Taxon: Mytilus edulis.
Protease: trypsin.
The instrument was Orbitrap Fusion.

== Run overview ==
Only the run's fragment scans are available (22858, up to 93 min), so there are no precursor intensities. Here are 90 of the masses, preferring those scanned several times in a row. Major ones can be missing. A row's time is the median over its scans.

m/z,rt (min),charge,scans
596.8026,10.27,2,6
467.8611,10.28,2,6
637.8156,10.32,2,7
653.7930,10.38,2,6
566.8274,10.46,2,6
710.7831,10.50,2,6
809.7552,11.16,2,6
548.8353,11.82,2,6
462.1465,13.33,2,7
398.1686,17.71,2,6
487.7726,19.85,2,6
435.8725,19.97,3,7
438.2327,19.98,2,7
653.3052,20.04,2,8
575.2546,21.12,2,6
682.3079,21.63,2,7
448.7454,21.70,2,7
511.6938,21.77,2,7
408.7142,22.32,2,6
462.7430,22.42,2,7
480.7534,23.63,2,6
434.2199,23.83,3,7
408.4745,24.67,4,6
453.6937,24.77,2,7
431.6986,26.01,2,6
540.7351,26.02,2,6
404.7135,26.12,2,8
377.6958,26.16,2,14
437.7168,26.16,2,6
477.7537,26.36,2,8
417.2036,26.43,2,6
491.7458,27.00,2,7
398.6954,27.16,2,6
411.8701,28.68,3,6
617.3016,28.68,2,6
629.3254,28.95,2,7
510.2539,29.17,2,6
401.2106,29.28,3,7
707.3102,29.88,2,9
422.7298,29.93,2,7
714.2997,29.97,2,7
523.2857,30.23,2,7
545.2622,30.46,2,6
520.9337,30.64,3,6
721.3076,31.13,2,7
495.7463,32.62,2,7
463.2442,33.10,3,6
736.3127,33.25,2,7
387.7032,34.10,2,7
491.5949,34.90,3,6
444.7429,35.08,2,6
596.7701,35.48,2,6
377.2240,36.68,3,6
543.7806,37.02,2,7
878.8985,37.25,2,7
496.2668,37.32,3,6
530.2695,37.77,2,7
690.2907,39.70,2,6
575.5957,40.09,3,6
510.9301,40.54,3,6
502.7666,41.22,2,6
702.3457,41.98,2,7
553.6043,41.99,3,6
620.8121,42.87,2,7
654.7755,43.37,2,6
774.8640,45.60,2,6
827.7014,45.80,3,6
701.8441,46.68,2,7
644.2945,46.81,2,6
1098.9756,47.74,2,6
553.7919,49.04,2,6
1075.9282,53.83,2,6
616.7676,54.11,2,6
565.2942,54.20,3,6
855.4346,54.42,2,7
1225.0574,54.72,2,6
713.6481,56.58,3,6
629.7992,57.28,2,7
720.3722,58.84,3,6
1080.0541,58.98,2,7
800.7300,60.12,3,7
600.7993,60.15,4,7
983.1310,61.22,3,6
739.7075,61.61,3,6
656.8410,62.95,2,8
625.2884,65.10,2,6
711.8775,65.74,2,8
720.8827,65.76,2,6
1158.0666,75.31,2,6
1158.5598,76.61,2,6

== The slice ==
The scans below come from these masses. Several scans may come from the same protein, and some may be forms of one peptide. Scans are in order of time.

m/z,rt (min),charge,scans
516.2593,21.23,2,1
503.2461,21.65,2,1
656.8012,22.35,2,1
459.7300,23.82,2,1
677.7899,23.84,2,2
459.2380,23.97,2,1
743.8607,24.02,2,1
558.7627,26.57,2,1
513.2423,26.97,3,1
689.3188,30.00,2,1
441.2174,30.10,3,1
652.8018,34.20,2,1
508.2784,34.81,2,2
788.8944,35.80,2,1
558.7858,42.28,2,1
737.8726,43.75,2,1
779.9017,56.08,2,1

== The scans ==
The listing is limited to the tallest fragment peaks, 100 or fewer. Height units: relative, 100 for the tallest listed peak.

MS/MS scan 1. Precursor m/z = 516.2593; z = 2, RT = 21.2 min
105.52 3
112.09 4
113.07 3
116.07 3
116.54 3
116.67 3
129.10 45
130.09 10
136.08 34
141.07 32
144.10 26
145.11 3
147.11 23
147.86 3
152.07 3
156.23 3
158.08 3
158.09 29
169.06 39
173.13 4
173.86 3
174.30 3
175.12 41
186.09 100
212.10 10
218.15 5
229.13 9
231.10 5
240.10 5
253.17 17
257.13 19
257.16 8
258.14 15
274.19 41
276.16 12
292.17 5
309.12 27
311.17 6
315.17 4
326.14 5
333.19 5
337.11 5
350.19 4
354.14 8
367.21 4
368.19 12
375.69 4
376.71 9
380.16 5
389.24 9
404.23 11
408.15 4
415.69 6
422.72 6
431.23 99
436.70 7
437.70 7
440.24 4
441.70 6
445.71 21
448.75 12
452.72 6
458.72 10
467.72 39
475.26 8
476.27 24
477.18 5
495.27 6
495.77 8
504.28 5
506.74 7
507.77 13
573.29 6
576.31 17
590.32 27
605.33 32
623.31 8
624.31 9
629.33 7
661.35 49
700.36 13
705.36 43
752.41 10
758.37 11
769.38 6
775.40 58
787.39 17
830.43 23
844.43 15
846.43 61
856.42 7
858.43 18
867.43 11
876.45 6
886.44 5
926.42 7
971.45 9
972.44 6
Candidate: ANANANSLEK
Match confidence: almost certain, 99%
Protein: MYH6_7 (MEDL_36678, A0A8S3T3B5)
Fragment ions:
y1+ +K: 147.11
y2+ +E: 276.16
y3+ +L: 389.24
y4+ +S: 476.27
y5+ +N: 590.32
y6+ +A: 661.35
y7+ +N: 775.40
y8+ +A: 846.43
b2+ +AN: 186.09
b3+ +A: 257.13
y1-H2O+: 129.10
y1-NH3+: 130.09
y2-H2O+: 258.14
y5-NH3+: 573.29
y7-NH3+: 758.37
b2-NH3+: 169.06
b3-NH3+: 240.10
b4-NH3+: 354.14
a2+: 158.09
a3+: 229.13
internal NSL: 315.17

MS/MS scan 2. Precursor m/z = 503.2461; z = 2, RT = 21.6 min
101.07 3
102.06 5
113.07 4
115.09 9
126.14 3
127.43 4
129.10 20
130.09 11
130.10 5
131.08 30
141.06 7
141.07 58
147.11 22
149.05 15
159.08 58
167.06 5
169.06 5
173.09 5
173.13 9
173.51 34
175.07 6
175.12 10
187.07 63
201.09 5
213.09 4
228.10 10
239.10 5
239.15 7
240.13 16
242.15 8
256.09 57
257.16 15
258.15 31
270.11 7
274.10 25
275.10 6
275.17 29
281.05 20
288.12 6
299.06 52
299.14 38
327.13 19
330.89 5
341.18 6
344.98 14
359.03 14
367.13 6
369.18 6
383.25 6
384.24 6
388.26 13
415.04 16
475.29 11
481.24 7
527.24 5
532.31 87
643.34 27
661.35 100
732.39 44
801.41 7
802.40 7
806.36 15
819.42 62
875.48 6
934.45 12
Candidate: ADSAEGSLQK
Match confidence: almost certain, 99%
Protein: MYH6_7 (MEDL_36678, A0A8S3T3B5)
Fragment ions:
y1+ +K: 147.11
y2+ +Q: 275.17
y3+ +L: 388.26
y4+ +S: 475.29
y5+ +G: 532.31
y6+ +E: 661.35
y7+ +A: 732.39
y8+ +S: 819.42
y9+ +D: 934.45
b2+ +AD: 187.07
b3+ +S: 274.10
y1-H2O+: 129.10
y1-NH3+: 130.09
y2-H2O+: 257.16
y2-NH3+: 258.15
y6-H2O+: 643.34
y8-H2O+: 801.41
y8-NH3+: 802.40
b2-H2O+: 169.06
b3-H2O+: 256.09
b4-H2O+: 327.13
a2+: 159.08
internal AE-CO: 173.09
internal AE: 201.09
internal LQ: 242.15
internal SAE-H2O: 270.11
internal SAE: 288.12
imm(Q): 101.07
imm(E): 102.06

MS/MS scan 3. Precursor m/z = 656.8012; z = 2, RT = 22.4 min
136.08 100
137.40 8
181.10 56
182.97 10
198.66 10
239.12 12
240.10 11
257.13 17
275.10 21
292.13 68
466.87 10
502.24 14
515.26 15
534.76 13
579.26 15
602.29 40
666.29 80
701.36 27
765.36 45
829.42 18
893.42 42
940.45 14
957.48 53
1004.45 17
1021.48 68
Candidate: YQQQVSEM[+15.9949]QR
Match confidence: almost certain, 99%
Protein: MYH6_7 (MEDL_36678, A0A8S3T3B5)
Fragment ions:
y4+: 579.26
y5+ +S: 666.29
y6+ +V: 765.36
y7+ +Q: 893.42
y8+ +Q: 1021.48
b2+ +YQ: 292.13
y4-CH4SO+: 515.26
y5-CH4SO+: 602.29
y6-CH4SO+: 701.36
y7-CH4SO+: 829.42
y8-CH4SO+: 957.48
y8-NH3+: 1004.45
y8-H2O++: 502.24
b2-NH3+: 275.10
internal QQ: 257.13
imm(Y): 136.08

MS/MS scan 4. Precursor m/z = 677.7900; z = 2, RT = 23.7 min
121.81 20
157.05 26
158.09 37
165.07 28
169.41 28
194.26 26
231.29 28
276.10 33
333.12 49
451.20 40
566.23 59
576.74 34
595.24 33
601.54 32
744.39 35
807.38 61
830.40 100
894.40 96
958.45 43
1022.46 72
Candidate: NAM[+15.9949]QSQLDEM[+15.9949]R
Match confidence: almost certain, 99%
Protein: MYH6_7 (MEDL_36678, A0A8S3T3B5)
Fragment ions:
y3+ +EM[+15.9949]R: 451.20
y4+ +D: 566.23
y7+ +SQL: 894.40
y8+ +Q: 1022.46
b3+ +NAM[+15.9949]: 333.12
y7-CH4SO+: 830.40
y9-NH3++: 576.74
a2+: 158.09
internal M[+15.9949]Q: 276.10

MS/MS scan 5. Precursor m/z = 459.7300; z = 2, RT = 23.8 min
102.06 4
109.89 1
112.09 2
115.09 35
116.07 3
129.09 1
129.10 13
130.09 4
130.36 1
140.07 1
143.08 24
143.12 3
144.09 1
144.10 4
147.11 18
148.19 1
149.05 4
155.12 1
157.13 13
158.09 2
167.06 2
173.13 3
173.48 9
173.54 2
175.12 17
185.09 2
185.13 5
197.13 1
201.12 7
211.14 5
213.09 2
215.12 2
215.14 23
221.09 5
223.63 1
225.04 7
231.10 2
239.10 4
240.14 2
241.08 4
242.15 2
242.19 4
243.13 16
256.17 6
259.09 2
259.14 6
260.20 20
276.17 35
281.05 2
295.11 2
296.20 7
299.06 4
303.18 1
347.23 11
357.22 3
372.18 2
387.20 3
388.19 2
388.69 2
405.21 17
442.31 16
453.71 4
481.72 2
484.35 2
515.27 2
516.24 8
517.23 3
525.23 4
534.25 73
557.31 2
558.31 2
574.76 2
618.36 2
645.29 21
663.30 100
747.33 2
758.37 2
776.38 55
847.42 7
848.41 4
Candidate: AALEEETR
Match confidence: almost certain, 99%
Protein: MYH6_7 (MEDL_36678, A0A8S3T3B5)
Fragment ions:
y1+ +R: 175.12
y2+ +T: 276.17
y3+ +E: 405.21
y4+ +E: 534.25
y5+ +E: 663.30
y6+ +L: 776.38
y6++: 388.69
y7+ +A: 847.42
b2+ +AA: 143.08
b3+ +L: 256.17
y1-NH3+: 158.09
y2-NH3+: 259.14
y3-H2O+: 387.20
y3-NH3+: 388.19
y4-H2O+: 516.24
y4-NH3+: 517.23
y5-H2O+: 645.29
y6-H2O+: 758.37
a2+: 115.09
internal AL-CO: 157.13
internal AL: 185.13
internal ET-H2O: 213.09
internal LE-CO: 215.14
internal ET: 231.10
internal EE-H2O: 241.08
internal LE: 243.13
internal EE: 259.09
internal LEE: 372.18
imm(E): 102.06
imm(R-NH3): 112.09

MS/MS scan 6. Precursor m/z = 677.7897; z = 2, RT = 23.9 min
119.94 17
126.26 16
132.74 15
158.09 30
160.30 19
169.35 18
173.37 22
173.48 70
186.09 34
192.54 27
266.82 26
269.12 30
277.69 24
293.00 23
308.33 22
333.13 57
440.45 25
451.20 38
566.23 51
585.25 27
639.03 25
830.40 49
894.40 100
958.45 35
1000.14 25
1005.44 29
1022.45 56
The same precursor as scan 4 and at about the same time. Shared peaks include scan 4's b3+, y3+, y4+, y7+ and y8+.
Candidate: NAM[+15.9949]QSQLDEM[+15.9949]R
Match confidence: almost certain, 99%
Protein: MYH6_7 (MEDL_36678, A0A8S3T3B5)
Fragment ions:
y3+ +EM[+15.9949]R: 451.20
y4+ +D: 566.23
y7+ +SQL: 894.40
y8+ +Q: 1022.45
y9++ +M[+15.9949]: 585.25
b2+ +NA: 186.09
b3+ +M[+15.9949]: 333.13
y7-CH4SO+: 830.40
y8-NH3+: 1005.44
b3-CH4SO+: 269.12
a2+: 158.09

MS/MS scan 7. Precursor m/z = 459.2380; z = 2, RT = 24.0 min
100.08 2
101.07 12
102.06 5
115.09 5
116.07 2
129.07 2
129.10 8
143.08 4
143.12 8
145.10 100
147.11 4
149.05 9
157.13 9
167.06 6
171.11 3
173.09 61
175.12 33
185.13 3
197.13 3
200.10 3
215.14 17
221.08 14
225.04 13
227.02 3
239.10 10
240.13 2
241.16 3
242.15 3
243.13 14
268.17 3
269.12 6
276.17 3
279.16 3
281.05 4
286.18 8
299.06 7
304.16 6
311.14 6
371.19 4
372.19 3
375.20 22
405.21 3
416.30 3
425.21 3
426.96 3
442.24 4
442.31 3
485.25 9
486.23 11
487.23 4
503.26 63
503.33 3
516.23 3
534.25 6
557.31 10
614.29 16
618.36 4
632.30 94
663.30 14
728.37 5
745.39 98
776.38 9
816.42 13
Candidate: TALEQAER
Match confidence: almost certain, 99%
Protein: MYH6_7 (MEDL_36678, A0A8S3T3B5)
Fragment ions:
y1+ +R: 175.12
y2+ +E: 304.16
y3+ +A: 375.20
y4+ +Q: 503.26
y5+ +E: 632.30
y6+ +L: 745.39
y7+ +A: 816.42
b2+ +TA: 173.09
b3+ +L: 286.18
y4-H2O+: 485.25
y4-NH3+: 486.23
y5-H2O+: 614.29
y6-NH3+: 728.37
b3-H2O+: 268.17
a2+: 145.10
internal AL-CO: 157.13
internal AL: 185.13
internal QA: 200.10
internal LE-CO: 215.14
internal LE: 243.13
internal LEQ: 371.19
imm(Q): 101.07
imm(E): 102.06

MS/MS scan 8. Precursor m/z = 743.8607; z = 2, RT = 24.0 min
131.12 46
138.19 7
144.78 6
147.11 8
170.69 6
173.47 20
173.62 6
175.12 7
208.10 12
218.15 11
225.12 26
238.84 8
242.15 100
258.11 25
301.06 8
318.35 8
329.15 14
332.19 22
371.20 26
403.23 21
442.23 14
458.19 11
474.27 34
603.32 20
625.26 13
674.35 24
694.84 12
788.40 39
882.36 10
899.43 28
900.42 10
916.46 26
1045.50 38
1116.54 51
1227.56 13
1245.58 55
Candidate: LQEAEQNAEAANAK
Match confidence: almost certain, 99%
Protein: MYH6_7 (MEDL_36678, A0A8S3T3B5)
Fragment ions:
y1+ +K: 147.11
y2+ +A: 218.15
y3+ +N: 332.19
y4+ +A: 403.23
y5+ +A: 474.27
y6+ +E: 603.32
y7+ +A: 674.35
y8+ +N: 788.40
y9+ +Q: 916.46
y10+ +E: 1045.50
y11+ +A: 1116.54
y12+ +E: 1245.58
b2+ +LQ: 242.15
b3+ +E: 371.20
b4+ +A: 442.23
y9-NH3+: 899.43
y12-H2O+: 1227.56
b2-NH3+: 225.12
internal QE: 258.11
internal QEA: 329.15
internal QEAE: 458.19

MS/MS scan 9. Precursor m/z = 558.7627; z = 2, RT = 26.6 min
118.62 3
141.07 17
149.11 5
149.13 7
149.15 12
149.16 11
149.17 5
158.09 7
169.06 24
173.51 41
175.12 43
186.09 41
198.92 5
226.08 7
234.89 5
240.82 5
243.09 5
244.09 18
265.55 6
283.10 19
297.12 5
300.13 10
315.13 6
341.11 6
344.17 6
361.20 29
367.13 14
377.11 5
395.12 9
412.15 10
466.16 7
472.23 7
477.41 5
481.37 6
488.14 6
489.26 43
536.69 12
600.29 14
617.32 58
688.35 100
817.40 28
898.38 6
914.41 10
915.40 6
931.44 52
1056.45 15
Candidate: ANNEAQQWR
Match confidence: almost certain, 99%
Protein: MYH6_7 (MEDL_36678, A0A8S3T3B5)
Fragment ions:
y1+ +R: 175.12
y2+ +W: 361.20
y3+ +Q: 489.26
y4+ +Q: 617.32
y5+ +A: 688.35
y6+ +E: 817.40
y7+ +N: 931.44
b2+ +AN: 186.09
b3+ +N: 300.13
y2-NH3+: 344.17
y3-NH3+: 472.23
y4-NH3+: 600.29
y7-NH3+: 914.41
b2-NH3+: 169.06
b3-NH3+: 283.10
b4-NH3+: 412.15
a2+: 158.09
internal NE-H2O: 226.08
internal NE: 244.09
internal NEA-H2O: 297.12
internal NEA: 315.13

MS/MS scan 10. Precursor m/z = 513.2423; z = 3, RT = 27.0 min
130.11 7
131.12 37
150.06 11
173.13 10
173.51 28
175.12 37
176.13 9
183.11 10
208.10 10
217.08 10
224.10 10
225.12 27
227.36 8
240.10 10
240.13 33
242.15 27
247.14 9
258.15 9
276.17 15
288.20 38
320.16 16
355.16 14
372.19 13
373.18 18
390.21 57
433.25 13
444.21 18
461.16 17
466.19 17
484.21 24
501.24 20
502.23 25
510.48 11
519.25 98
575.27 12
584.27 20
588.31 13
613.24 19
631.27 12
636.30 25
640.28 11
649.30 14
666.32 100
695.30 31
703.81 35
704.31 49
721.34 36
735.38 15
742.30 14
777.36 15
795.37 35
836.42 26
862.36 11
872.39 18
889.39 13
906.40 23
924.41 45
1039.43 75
Candidate: LQEKDEEFENTR
Match confidence: almost certain, 99%
Protein: MYH6_7 (MEDL_36678, A0A8S3T3B5)
Fragment ions:
y1+ +R: 175.12
y2+ +T: 276.17
y3+ +N: 390.21
y4+ +E: 519.25
y5+ +F: 666.32
y6+ +E: 795.37
y7+ +E: 924.41
y8+ +D: 1039.43
y9++ +K: 584.27
b2+ +LQ: 242.15
b7+: 872.39
y3-H2O+: 372.19
y3-NH3+: 373.18
y4-H2O+: 501.24
y4-NH3+: 502.23
y5-NH3+: 649.30
y6-H2O+: 777.36
y7-H2O+: 906.40
y9-H2O++: 575.27
y10-NH3++: 640.28
y11-H2O++: 703.81
y11-NH3++: 704.31
b2-NH3+: 225.12
internal EK-H2O: 240.13
internal EK: 258.15

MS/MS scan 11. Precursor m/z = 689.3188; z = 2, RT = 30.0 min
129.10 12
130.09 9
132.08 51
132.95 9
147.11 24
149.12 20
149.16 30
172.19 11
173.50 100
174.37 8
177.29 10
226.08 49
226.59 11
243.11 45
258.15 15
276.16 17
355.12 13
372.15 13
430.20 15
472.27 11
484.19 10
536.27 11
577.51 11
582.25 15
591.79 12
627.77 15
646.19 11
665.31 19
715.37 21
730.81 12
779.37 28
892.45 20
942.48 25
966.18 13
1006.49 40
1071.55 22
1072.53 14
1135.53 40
Candidate: NQENLNEM[+15.9949]IEK
Match confidence: almost certain, 99%
Protein: MYH6_7 (MEDL_36678, A0A8S3T3B5)
Fragment ions:
y1+ +K: 147.11
y2+ +E: 276.16
y4+ +M[+15.9949]I: 536.27
y5+ +E: 665.31
y6+ +N: 779.37
y7+ +L: 892.45
y8+ +N: 1006.49
y9+ +E: 1135.53
b2+ +NQ: 243.11
b3+ +E: 372.15
y1-H2O+: 129.10
y1-NH3+: 130.09
y2-H2O+: 258.15
y6-CH4SO+: 715.37
b2-NH3+: 226.08
b3-NH3+: 355.12
b5-NH3+: 582.25

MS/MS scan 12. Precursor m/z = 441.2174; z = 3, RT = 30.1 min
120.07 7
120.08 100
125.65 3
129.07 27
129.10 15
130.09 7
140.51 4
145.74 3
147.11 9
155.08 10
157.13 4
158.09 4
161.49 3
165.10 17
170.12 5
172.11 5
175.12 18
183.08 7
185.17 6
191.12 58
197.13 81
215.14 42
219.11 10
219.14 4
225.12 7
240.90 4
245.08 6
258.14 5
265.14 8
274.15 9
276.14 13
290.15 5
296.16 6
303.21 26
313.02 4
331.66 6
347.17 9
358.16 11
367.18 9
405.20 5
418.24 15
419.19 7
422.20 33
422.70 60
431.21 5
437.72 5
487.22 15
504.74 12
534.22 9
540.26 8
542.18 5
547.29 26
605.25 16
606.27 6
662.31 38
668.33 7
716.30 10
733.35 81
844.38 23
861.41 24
Candidate: EIAFQADEDRK
Match confidence: almost certain, 99%
Protein: MYH6_7 (MEDL_36678, A0A8S3T3B5)
Fragment ions:
y1+ +K: 147.11
y2+ +R: 303.21
y3+ +D: 418.24
y4+ +E: 547.29
y4++: 274.15
y5+ +D: 662.31
y5++: 331.66
y6+ +A: 733.35
y6++: 367.18
y7+ +Q: 861.41
y7++: 431.21
y8++ +F: 504.74
y9++ +A: 540.26
y1-H2O+: 129.10
y1-NH3+: 130.09
y4-H2O++: 265.14
y7-NH3+: 844.38
y7-H2O++: 422.20
y7-NH3++: 422.70
b2-H2O+: 225.12
b3-H2O+: 296.16
a2+: 215.14
internal AF-CO: 191.12
internal AF: 219.11
internal DE: 245.08
internal FQ: 276.14
internal AFQ: 347.17
imm(F): 120.08

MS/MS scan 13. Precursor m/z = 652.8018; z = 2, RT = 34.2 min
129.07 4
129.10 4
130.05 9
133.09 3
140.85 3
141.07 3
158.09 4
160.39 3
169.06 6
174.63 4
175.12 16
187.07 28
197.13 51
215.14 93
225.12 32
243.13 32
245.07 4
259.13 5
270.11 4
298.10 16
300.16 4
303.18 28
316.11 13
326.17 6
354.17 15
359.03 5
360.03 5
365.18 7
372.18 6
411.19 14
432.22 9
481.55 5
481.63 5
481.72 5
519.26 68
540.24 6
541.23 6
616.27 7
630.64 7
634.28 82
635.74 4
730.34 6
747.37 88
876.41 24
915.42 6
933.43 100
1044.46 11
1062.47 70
Candidate: ELEGELDSEQR
Match confidence: almost certain, 99%
Protein: MYH6_7 (MEDL_36678, A0A8S3T3B5)
Fragment ions:
y1+ +R: 175.12
y2+ +Q: 303.18
y3+ +E: 432.22
y4+ +S: 519.26
y5+ +D: 634.28
y6+ +L: 747.37
y7+ +E: 876.41
y8+ +G: 933.43
y9+ +E: 1062.47
b2+ +EL: 243.13
b3+ +E: 372.18
y1-NH3+: 158.09
y5-H2O+: 616.27
y6-NH3+: 730.34
y6-H2O++: 365.18
y8-H2O+: 915.42
y9-H2O+: 1044.46
b2-H2O+: 225.12
b3-H2O+: 354.17
b4-H2O+: 411.19
b5-H2O+: 540.24
a2+: 215.14
internal EG-H2O: 169.06
internal EG: 187.07
internal EGE-H2O: 298.10
internal LEG: 300.16
internal EGE: 316.11

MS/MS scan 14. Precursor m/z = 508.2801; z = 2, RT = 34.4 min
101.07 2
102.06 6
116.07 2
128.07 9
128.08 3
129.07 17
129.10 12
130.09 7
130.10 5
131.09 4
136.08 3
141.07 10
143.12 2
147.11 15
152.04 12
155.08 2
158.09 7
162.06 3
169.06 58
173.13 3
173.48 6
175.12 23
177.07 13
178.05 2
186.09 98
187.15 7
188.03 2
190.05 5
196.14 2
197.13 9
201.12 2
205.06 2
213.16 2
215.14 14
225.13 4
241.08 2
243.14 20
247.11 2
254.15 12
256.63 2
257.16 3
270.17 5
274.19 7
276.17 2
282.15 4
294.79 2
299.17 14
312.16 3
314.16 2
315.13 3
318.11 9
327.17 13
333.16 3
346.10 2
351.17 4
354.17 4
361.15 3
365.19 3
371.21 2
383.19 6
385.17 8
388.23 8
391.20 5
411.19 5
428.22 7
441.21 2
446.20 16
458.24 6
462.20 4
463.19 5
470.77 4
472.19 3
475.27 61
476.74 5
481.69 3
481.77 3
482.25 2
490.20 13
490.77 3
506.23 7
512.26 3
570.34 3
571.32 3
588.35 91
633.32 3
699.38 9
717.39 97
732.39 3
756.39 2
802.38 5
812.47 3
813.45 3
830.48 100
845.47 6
Candidate: GQLEISNVR
Match confidence: almost certain, 99%
Protein: MYH6_7 (MEDL_36678, A0A8S3T3B5)
Fragment ions:
y1+ +R: 175.12
y2+ +V: 274.19
y3+ +N: 388.23
y4+ +S: 475.27
y5+ +I: 588.35
y6+ +E: 717.39
y7+ +L: 830.48
b2+ +GQ: 186.09
b3+ +L: 299.17
b4+ +E: 428.22
y2-NH3+: 257.16
y3-NH3+: 371.21
y4-NH3+: 458.24
y5-H2O+: 570.34
y5-NH3+: 571.32
y6-H2O+: 699.38
y7-H2O+: 812.47
y7-NH3+: 813.45
y8-H2O++: 470.77
b2-NH3+: 169.06
b3-NH3+: 282.15
b4-NH3+: 411.19
a2+: 158.09
internal IS-CO: 173.13
internal IS: 201.12
internal LE-CO: 215.14
internal LE-H2O: 225.13
internal LE: 243.14
imm(Q): 101.07
imm(E): 102.06

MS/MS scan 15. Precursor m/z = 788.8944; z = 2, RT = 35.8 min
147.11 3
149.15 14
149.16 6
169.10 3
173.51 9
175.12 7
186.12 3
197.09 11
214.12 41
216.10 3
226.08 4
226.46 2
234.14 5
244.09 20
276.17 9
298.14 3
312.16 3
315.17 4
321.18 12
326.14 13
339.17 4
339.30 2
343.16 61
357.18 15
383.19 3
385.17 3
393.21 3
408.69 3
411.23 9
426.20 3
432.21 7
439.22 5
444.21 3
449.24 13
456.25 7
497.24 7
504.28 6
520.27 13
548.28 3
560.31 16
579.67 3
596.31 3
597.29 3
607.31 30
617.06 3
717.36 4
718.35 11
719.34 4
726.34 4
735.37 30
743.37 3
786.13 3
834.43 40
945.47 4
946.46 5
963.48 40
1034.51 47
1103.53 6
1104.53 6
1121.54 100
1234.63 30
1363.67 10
Candidate: VNELSAEVQSAQSSK
Match confidence: almost certain, 99%
Protein: MYH6_7 (MEDL_36678, A0A8S3T3B5)
Fragment ions:
y1+ +K: 147.11
y2+ +S: 234.14
y3+ +S: 321.18
y4+ +Q: 449.24
y5+ +A: 520.27
y6+ +S: 607.31
y7+ +Q: 735.37
y8+ +V: 834.43
y9+ +E: 963.48
y10+ +A: 1034.51
y11+ +S: 1121.54
y12+ +L: 1234.63
y13+ +E: 1363.67
b2+ +VN: 214.12
b3+ +E: 343.16
b4+ +L: 456.25
b7+ +SAE: 743.37
y4-NH3+: 432.21
y7-H2O+: 717.36
y7-NH3+: 718.35
y9-H2O+: 945.47
y11-H2O+: 1103.53
y11-NH3+: 1104.53
b2-NH3+: 197.09
b3-NH3+: 326.14
b4-NH3+: 439.22
b6-H2O+: 596.31
b6-NH3+: 597.29
b7-NH3+: 726.34
a2+: 186.12
a3+: 315.17
internal QS: 216.10
internal NE-H2O: 226.08
internal NE: 244.09
internal NEL-H2O: 339.17
internal NEL: 357.18
internal NELS: 444.21

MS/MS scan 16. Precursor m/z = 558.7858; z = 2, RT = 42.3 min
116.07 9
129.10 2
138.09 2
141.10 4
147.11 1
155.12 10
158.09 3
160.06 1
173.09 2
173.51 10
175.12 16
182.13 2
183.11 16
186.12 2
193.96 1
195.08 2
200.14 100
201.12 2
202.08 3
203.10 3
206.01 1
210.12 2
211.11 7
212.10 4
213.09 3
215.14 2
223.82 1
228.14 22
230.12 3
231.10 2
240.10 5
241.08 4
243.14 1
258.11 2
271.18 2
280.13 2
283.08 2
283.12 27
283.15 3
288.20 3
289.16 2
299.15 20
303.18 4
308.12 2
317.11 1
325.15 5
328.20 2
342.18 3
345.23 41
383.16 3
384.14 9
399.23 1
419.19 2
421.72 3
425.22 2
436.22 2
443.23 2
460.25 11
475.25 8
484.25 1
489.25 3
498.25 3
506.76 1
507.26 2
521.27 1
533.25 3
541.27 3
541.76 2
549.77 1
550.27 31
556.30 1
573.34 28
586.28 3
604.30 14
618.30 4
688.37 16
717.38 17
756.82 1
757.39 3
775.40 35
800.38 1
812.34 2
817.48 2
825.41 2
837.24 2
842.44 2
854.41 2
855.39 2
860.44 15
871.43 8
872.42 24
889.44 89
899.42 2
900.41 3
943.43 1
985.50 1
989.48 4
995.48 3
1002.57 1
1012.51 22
Candidate: NLNSDLDGLR
Match confidence: almost certain, 99%
Protein: MYH6_7 (MEDL_36678, A0A8S3T3B5)
Fragment ions:
y1+ +R: 175.12
y2+ +L: 288.20
y3+ +G: 345.23
y4+ +D: 460.25
y5+ +L: 573.34
y6+ +D: 688.37
y7+ +S: 775.40
y8+ +N: 889.44
b2+ +NL: 228.14
b3+ +N: 342.18
y1-NH3+: 158.09
y2-NH3+: 271.18
y3-NH3+: 328.20
y7-H2O+: 757.39
y8-H2O+: 871.43
y8-NH3+: 872.42
y8-H2O++: 436.22
y9-NH3+: 985.50
b2-H2O+: 210.12
b2-NH3+: 211.11
b3-NH3+: 325.15
a2+: 200.14
p-NH3++: 550.27
internal NS: 202.08
internal NSD: 317.11

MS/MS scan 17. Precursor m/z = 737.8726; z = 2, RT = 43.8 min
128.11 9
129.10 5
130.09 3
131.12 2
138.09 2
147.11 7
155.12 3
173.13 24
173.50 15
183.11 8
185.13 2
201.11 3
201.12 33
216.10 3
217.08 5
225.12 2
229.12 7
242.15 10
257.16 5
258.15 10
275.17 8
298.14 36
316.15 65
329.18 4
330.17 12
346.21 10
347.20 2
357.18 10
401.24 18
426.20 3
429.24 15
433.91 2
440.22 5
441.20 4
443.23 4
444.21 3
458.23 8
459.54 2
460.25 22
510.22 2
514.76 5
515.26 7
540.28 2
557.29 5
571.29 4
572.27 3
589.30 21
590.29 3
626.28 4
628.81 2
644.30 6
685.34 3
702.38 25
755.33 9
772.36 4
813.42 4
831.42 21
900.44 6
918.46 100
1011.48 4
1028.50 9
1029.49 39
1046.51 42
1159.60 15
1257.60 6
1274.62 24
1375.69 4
Candidate: VTDLQSELENAQK
Match confidence: almost certain, 99%
Protein: MYH6_7 (MEDL_36678, A0A8S3T3B5)
Fragment ions:
y1+ +K: 147.11
y2+ +Q: 275.17
y3+ +A: 346.21
y4+ +N: 460.25
y5+ +E: 589.30
y6+ +L: 702.38
y7+ +E: 831.42
y8+ +S: 918.46
y9+ +Q: 1046.51
y10+ +L: 1159.60
y11+ +D: 1274.62
y12+ +T: 1375.69
b2+ +VT: 201.12
b3+ +D: 316.15
b4+ +L: 429.24
b5+ +Q: 557.29
y1-H2O+: 129.10
y1-NH3+: 130.09
y2-H2O+: 257.16
y2-NH3+: 258.15
y3-NH3+: 329.18
y4-NH3+: 443.23
y5-H2O+: 571.29
y5-NH3+: 572.27
y7-H2O+: 813.42
y8-H2O+: 900.44
y9-H2O+: 1028.50
y9-NH3+: 1029.49
y9-H2O++: 514.76
y11-NH3+: 1257.60
y11-H2O++: 628.81
b2-H2O+: 183.11
b3-H2O+: 298.14
a2+: 173.13
a4+: 401.24
internal QS: 216.10
internal TD: 217.08
internal DL: 229.12
internal LQ: 242.15
internal TDL: 330.17
internal DLQ: 357.18
internal DLQS: 444.21
internal TDLQ: 458.23

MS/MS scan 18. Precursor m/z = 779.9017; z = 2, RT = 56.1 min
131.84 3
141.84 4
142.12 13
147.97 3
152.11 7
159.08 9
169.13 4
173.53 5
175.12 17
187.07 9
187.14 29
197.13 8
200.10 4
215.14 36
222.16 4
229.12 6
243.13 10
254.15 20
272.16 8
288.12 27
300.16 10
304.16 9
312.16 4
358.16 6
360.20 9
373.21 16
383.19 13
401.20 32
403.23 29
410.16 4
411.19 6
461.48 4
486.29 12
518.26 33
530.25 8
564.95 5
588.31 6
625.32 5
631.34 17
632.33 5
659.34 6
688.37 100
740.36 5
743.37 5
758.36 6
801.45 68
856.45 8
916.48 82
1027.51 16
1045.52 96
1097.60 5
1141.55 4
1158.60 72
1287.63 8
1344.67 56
Candidate: LTGELEDLGIDVER
Match confidence: almost certain, 99%
Protein: MYH6_7 (MEDL_36678, A0A8S3T3B5)
Fragment ions:
y1+ +R: 175.12
y2+ +E: 304.16
y3+ +V: 403.23
y4+ +D: 518.26
y5+ +I: 631.34
y6+ +G: 688.37
y7+ +L: 801.45
y8+ +D: 916.48
y9+ +E: 1045.52
y10+ +L: 1158.60
y12+ +GE: 1344.67
b2+ +LT: 215.14
b3+ +G: 272.16
b4+ +E: 401.20
b7+ +LED: 758.36
y9-H2O+: 1027.51
b2-H2O+: 197.13
b3-H2O+: 254.15
b4-H2O+: 383.19
b6-H2O+: 625.32
b7-H2O+: 740.36
a2+: 187.14
a4+: 373.21
internal TG: 159.08
internal GE: 187.07
internal DL: 229.12
internal EL: 243.13
internal TGE: 288.12
internal GEL: 300.16
internal LED: 358.16

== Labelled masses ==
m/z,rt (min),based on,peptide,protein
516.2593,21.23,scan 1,ANANANSLEK,MYH6_7 (A0A8S3T3B5)
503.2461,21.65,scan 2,ADSAEGSLQK,MYH6_7 (A0A8S3T3B5)
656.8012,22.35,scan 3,YQQQVSEM[+15.9949]QR,MYH6_7 (A0A8S3T3B5)
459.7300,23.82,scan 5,AALEEETR,MYH6_7 (A0A8S3T3B5)
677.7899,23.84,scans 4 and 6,NAM[+15.9949]QSQLDEM[+15.9949]R,MYH6_7 (A0A8S3T3B5)
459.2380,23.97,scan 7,TALEQAER,MYH6_7 (A0A8S3T3B5)
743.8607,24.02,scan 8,LQEAEQNAEAANAK,MYH6_7 (A0A8S3T3B5)
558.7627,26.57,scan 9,ANNEAQQWR,MYH6_7 (A0A8S3T3B5)
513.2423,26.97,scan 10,LQEKDEEFENTR,MYH6_7 (A0A8S3T3B5)
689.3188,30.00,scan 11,NQENLNEM[+15.9949]IEK,MYH6_7 (A0A8S3T3B5)
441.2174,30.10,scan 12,EIAFQADEDRK,MYH6_7 (A0A8S3T3B5)
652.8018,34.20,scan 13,ELEGELDSEQR,MYH6_7 (A0A8S3T3B5)
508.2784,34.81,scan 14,GQLEISNVR,MYH6_7 (A0A8S3T3B5)
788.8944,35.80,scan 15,VNELSAEVQSAQSSK,MYH6_7 (A0A8S3T3B5)
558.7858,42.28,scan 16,NLNSDLDGLR,MYH6_7 (A0A8S3T3B5)
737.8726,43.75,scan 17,VTDLQSELENAQK,MYH6_7 (A0A8S3T3B5)
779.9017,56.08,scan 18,LTGELEDLGIDVER,MYH6_7 (A0A8S3T3B5)

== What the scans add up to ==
- Scans 1, 2, 3, 4, 5, 6, 7, 8, 9, 10, 11, 12, 13, 14, 15, 16, 17 and 18: 17 peptides of MYH6_7 (MEDL_36678, A0A8S3T3B5). These scans cover residues 1329-1347, 1358-1367, 1387-1395, 1420-1433, 1444-1467, 1483-1495, 1584-1592, 1599-1610, 1669-1678, 1713-1720, 1736-1750, 1844-1854, 1872-1893 and 1933-1942 of its 2001 residues.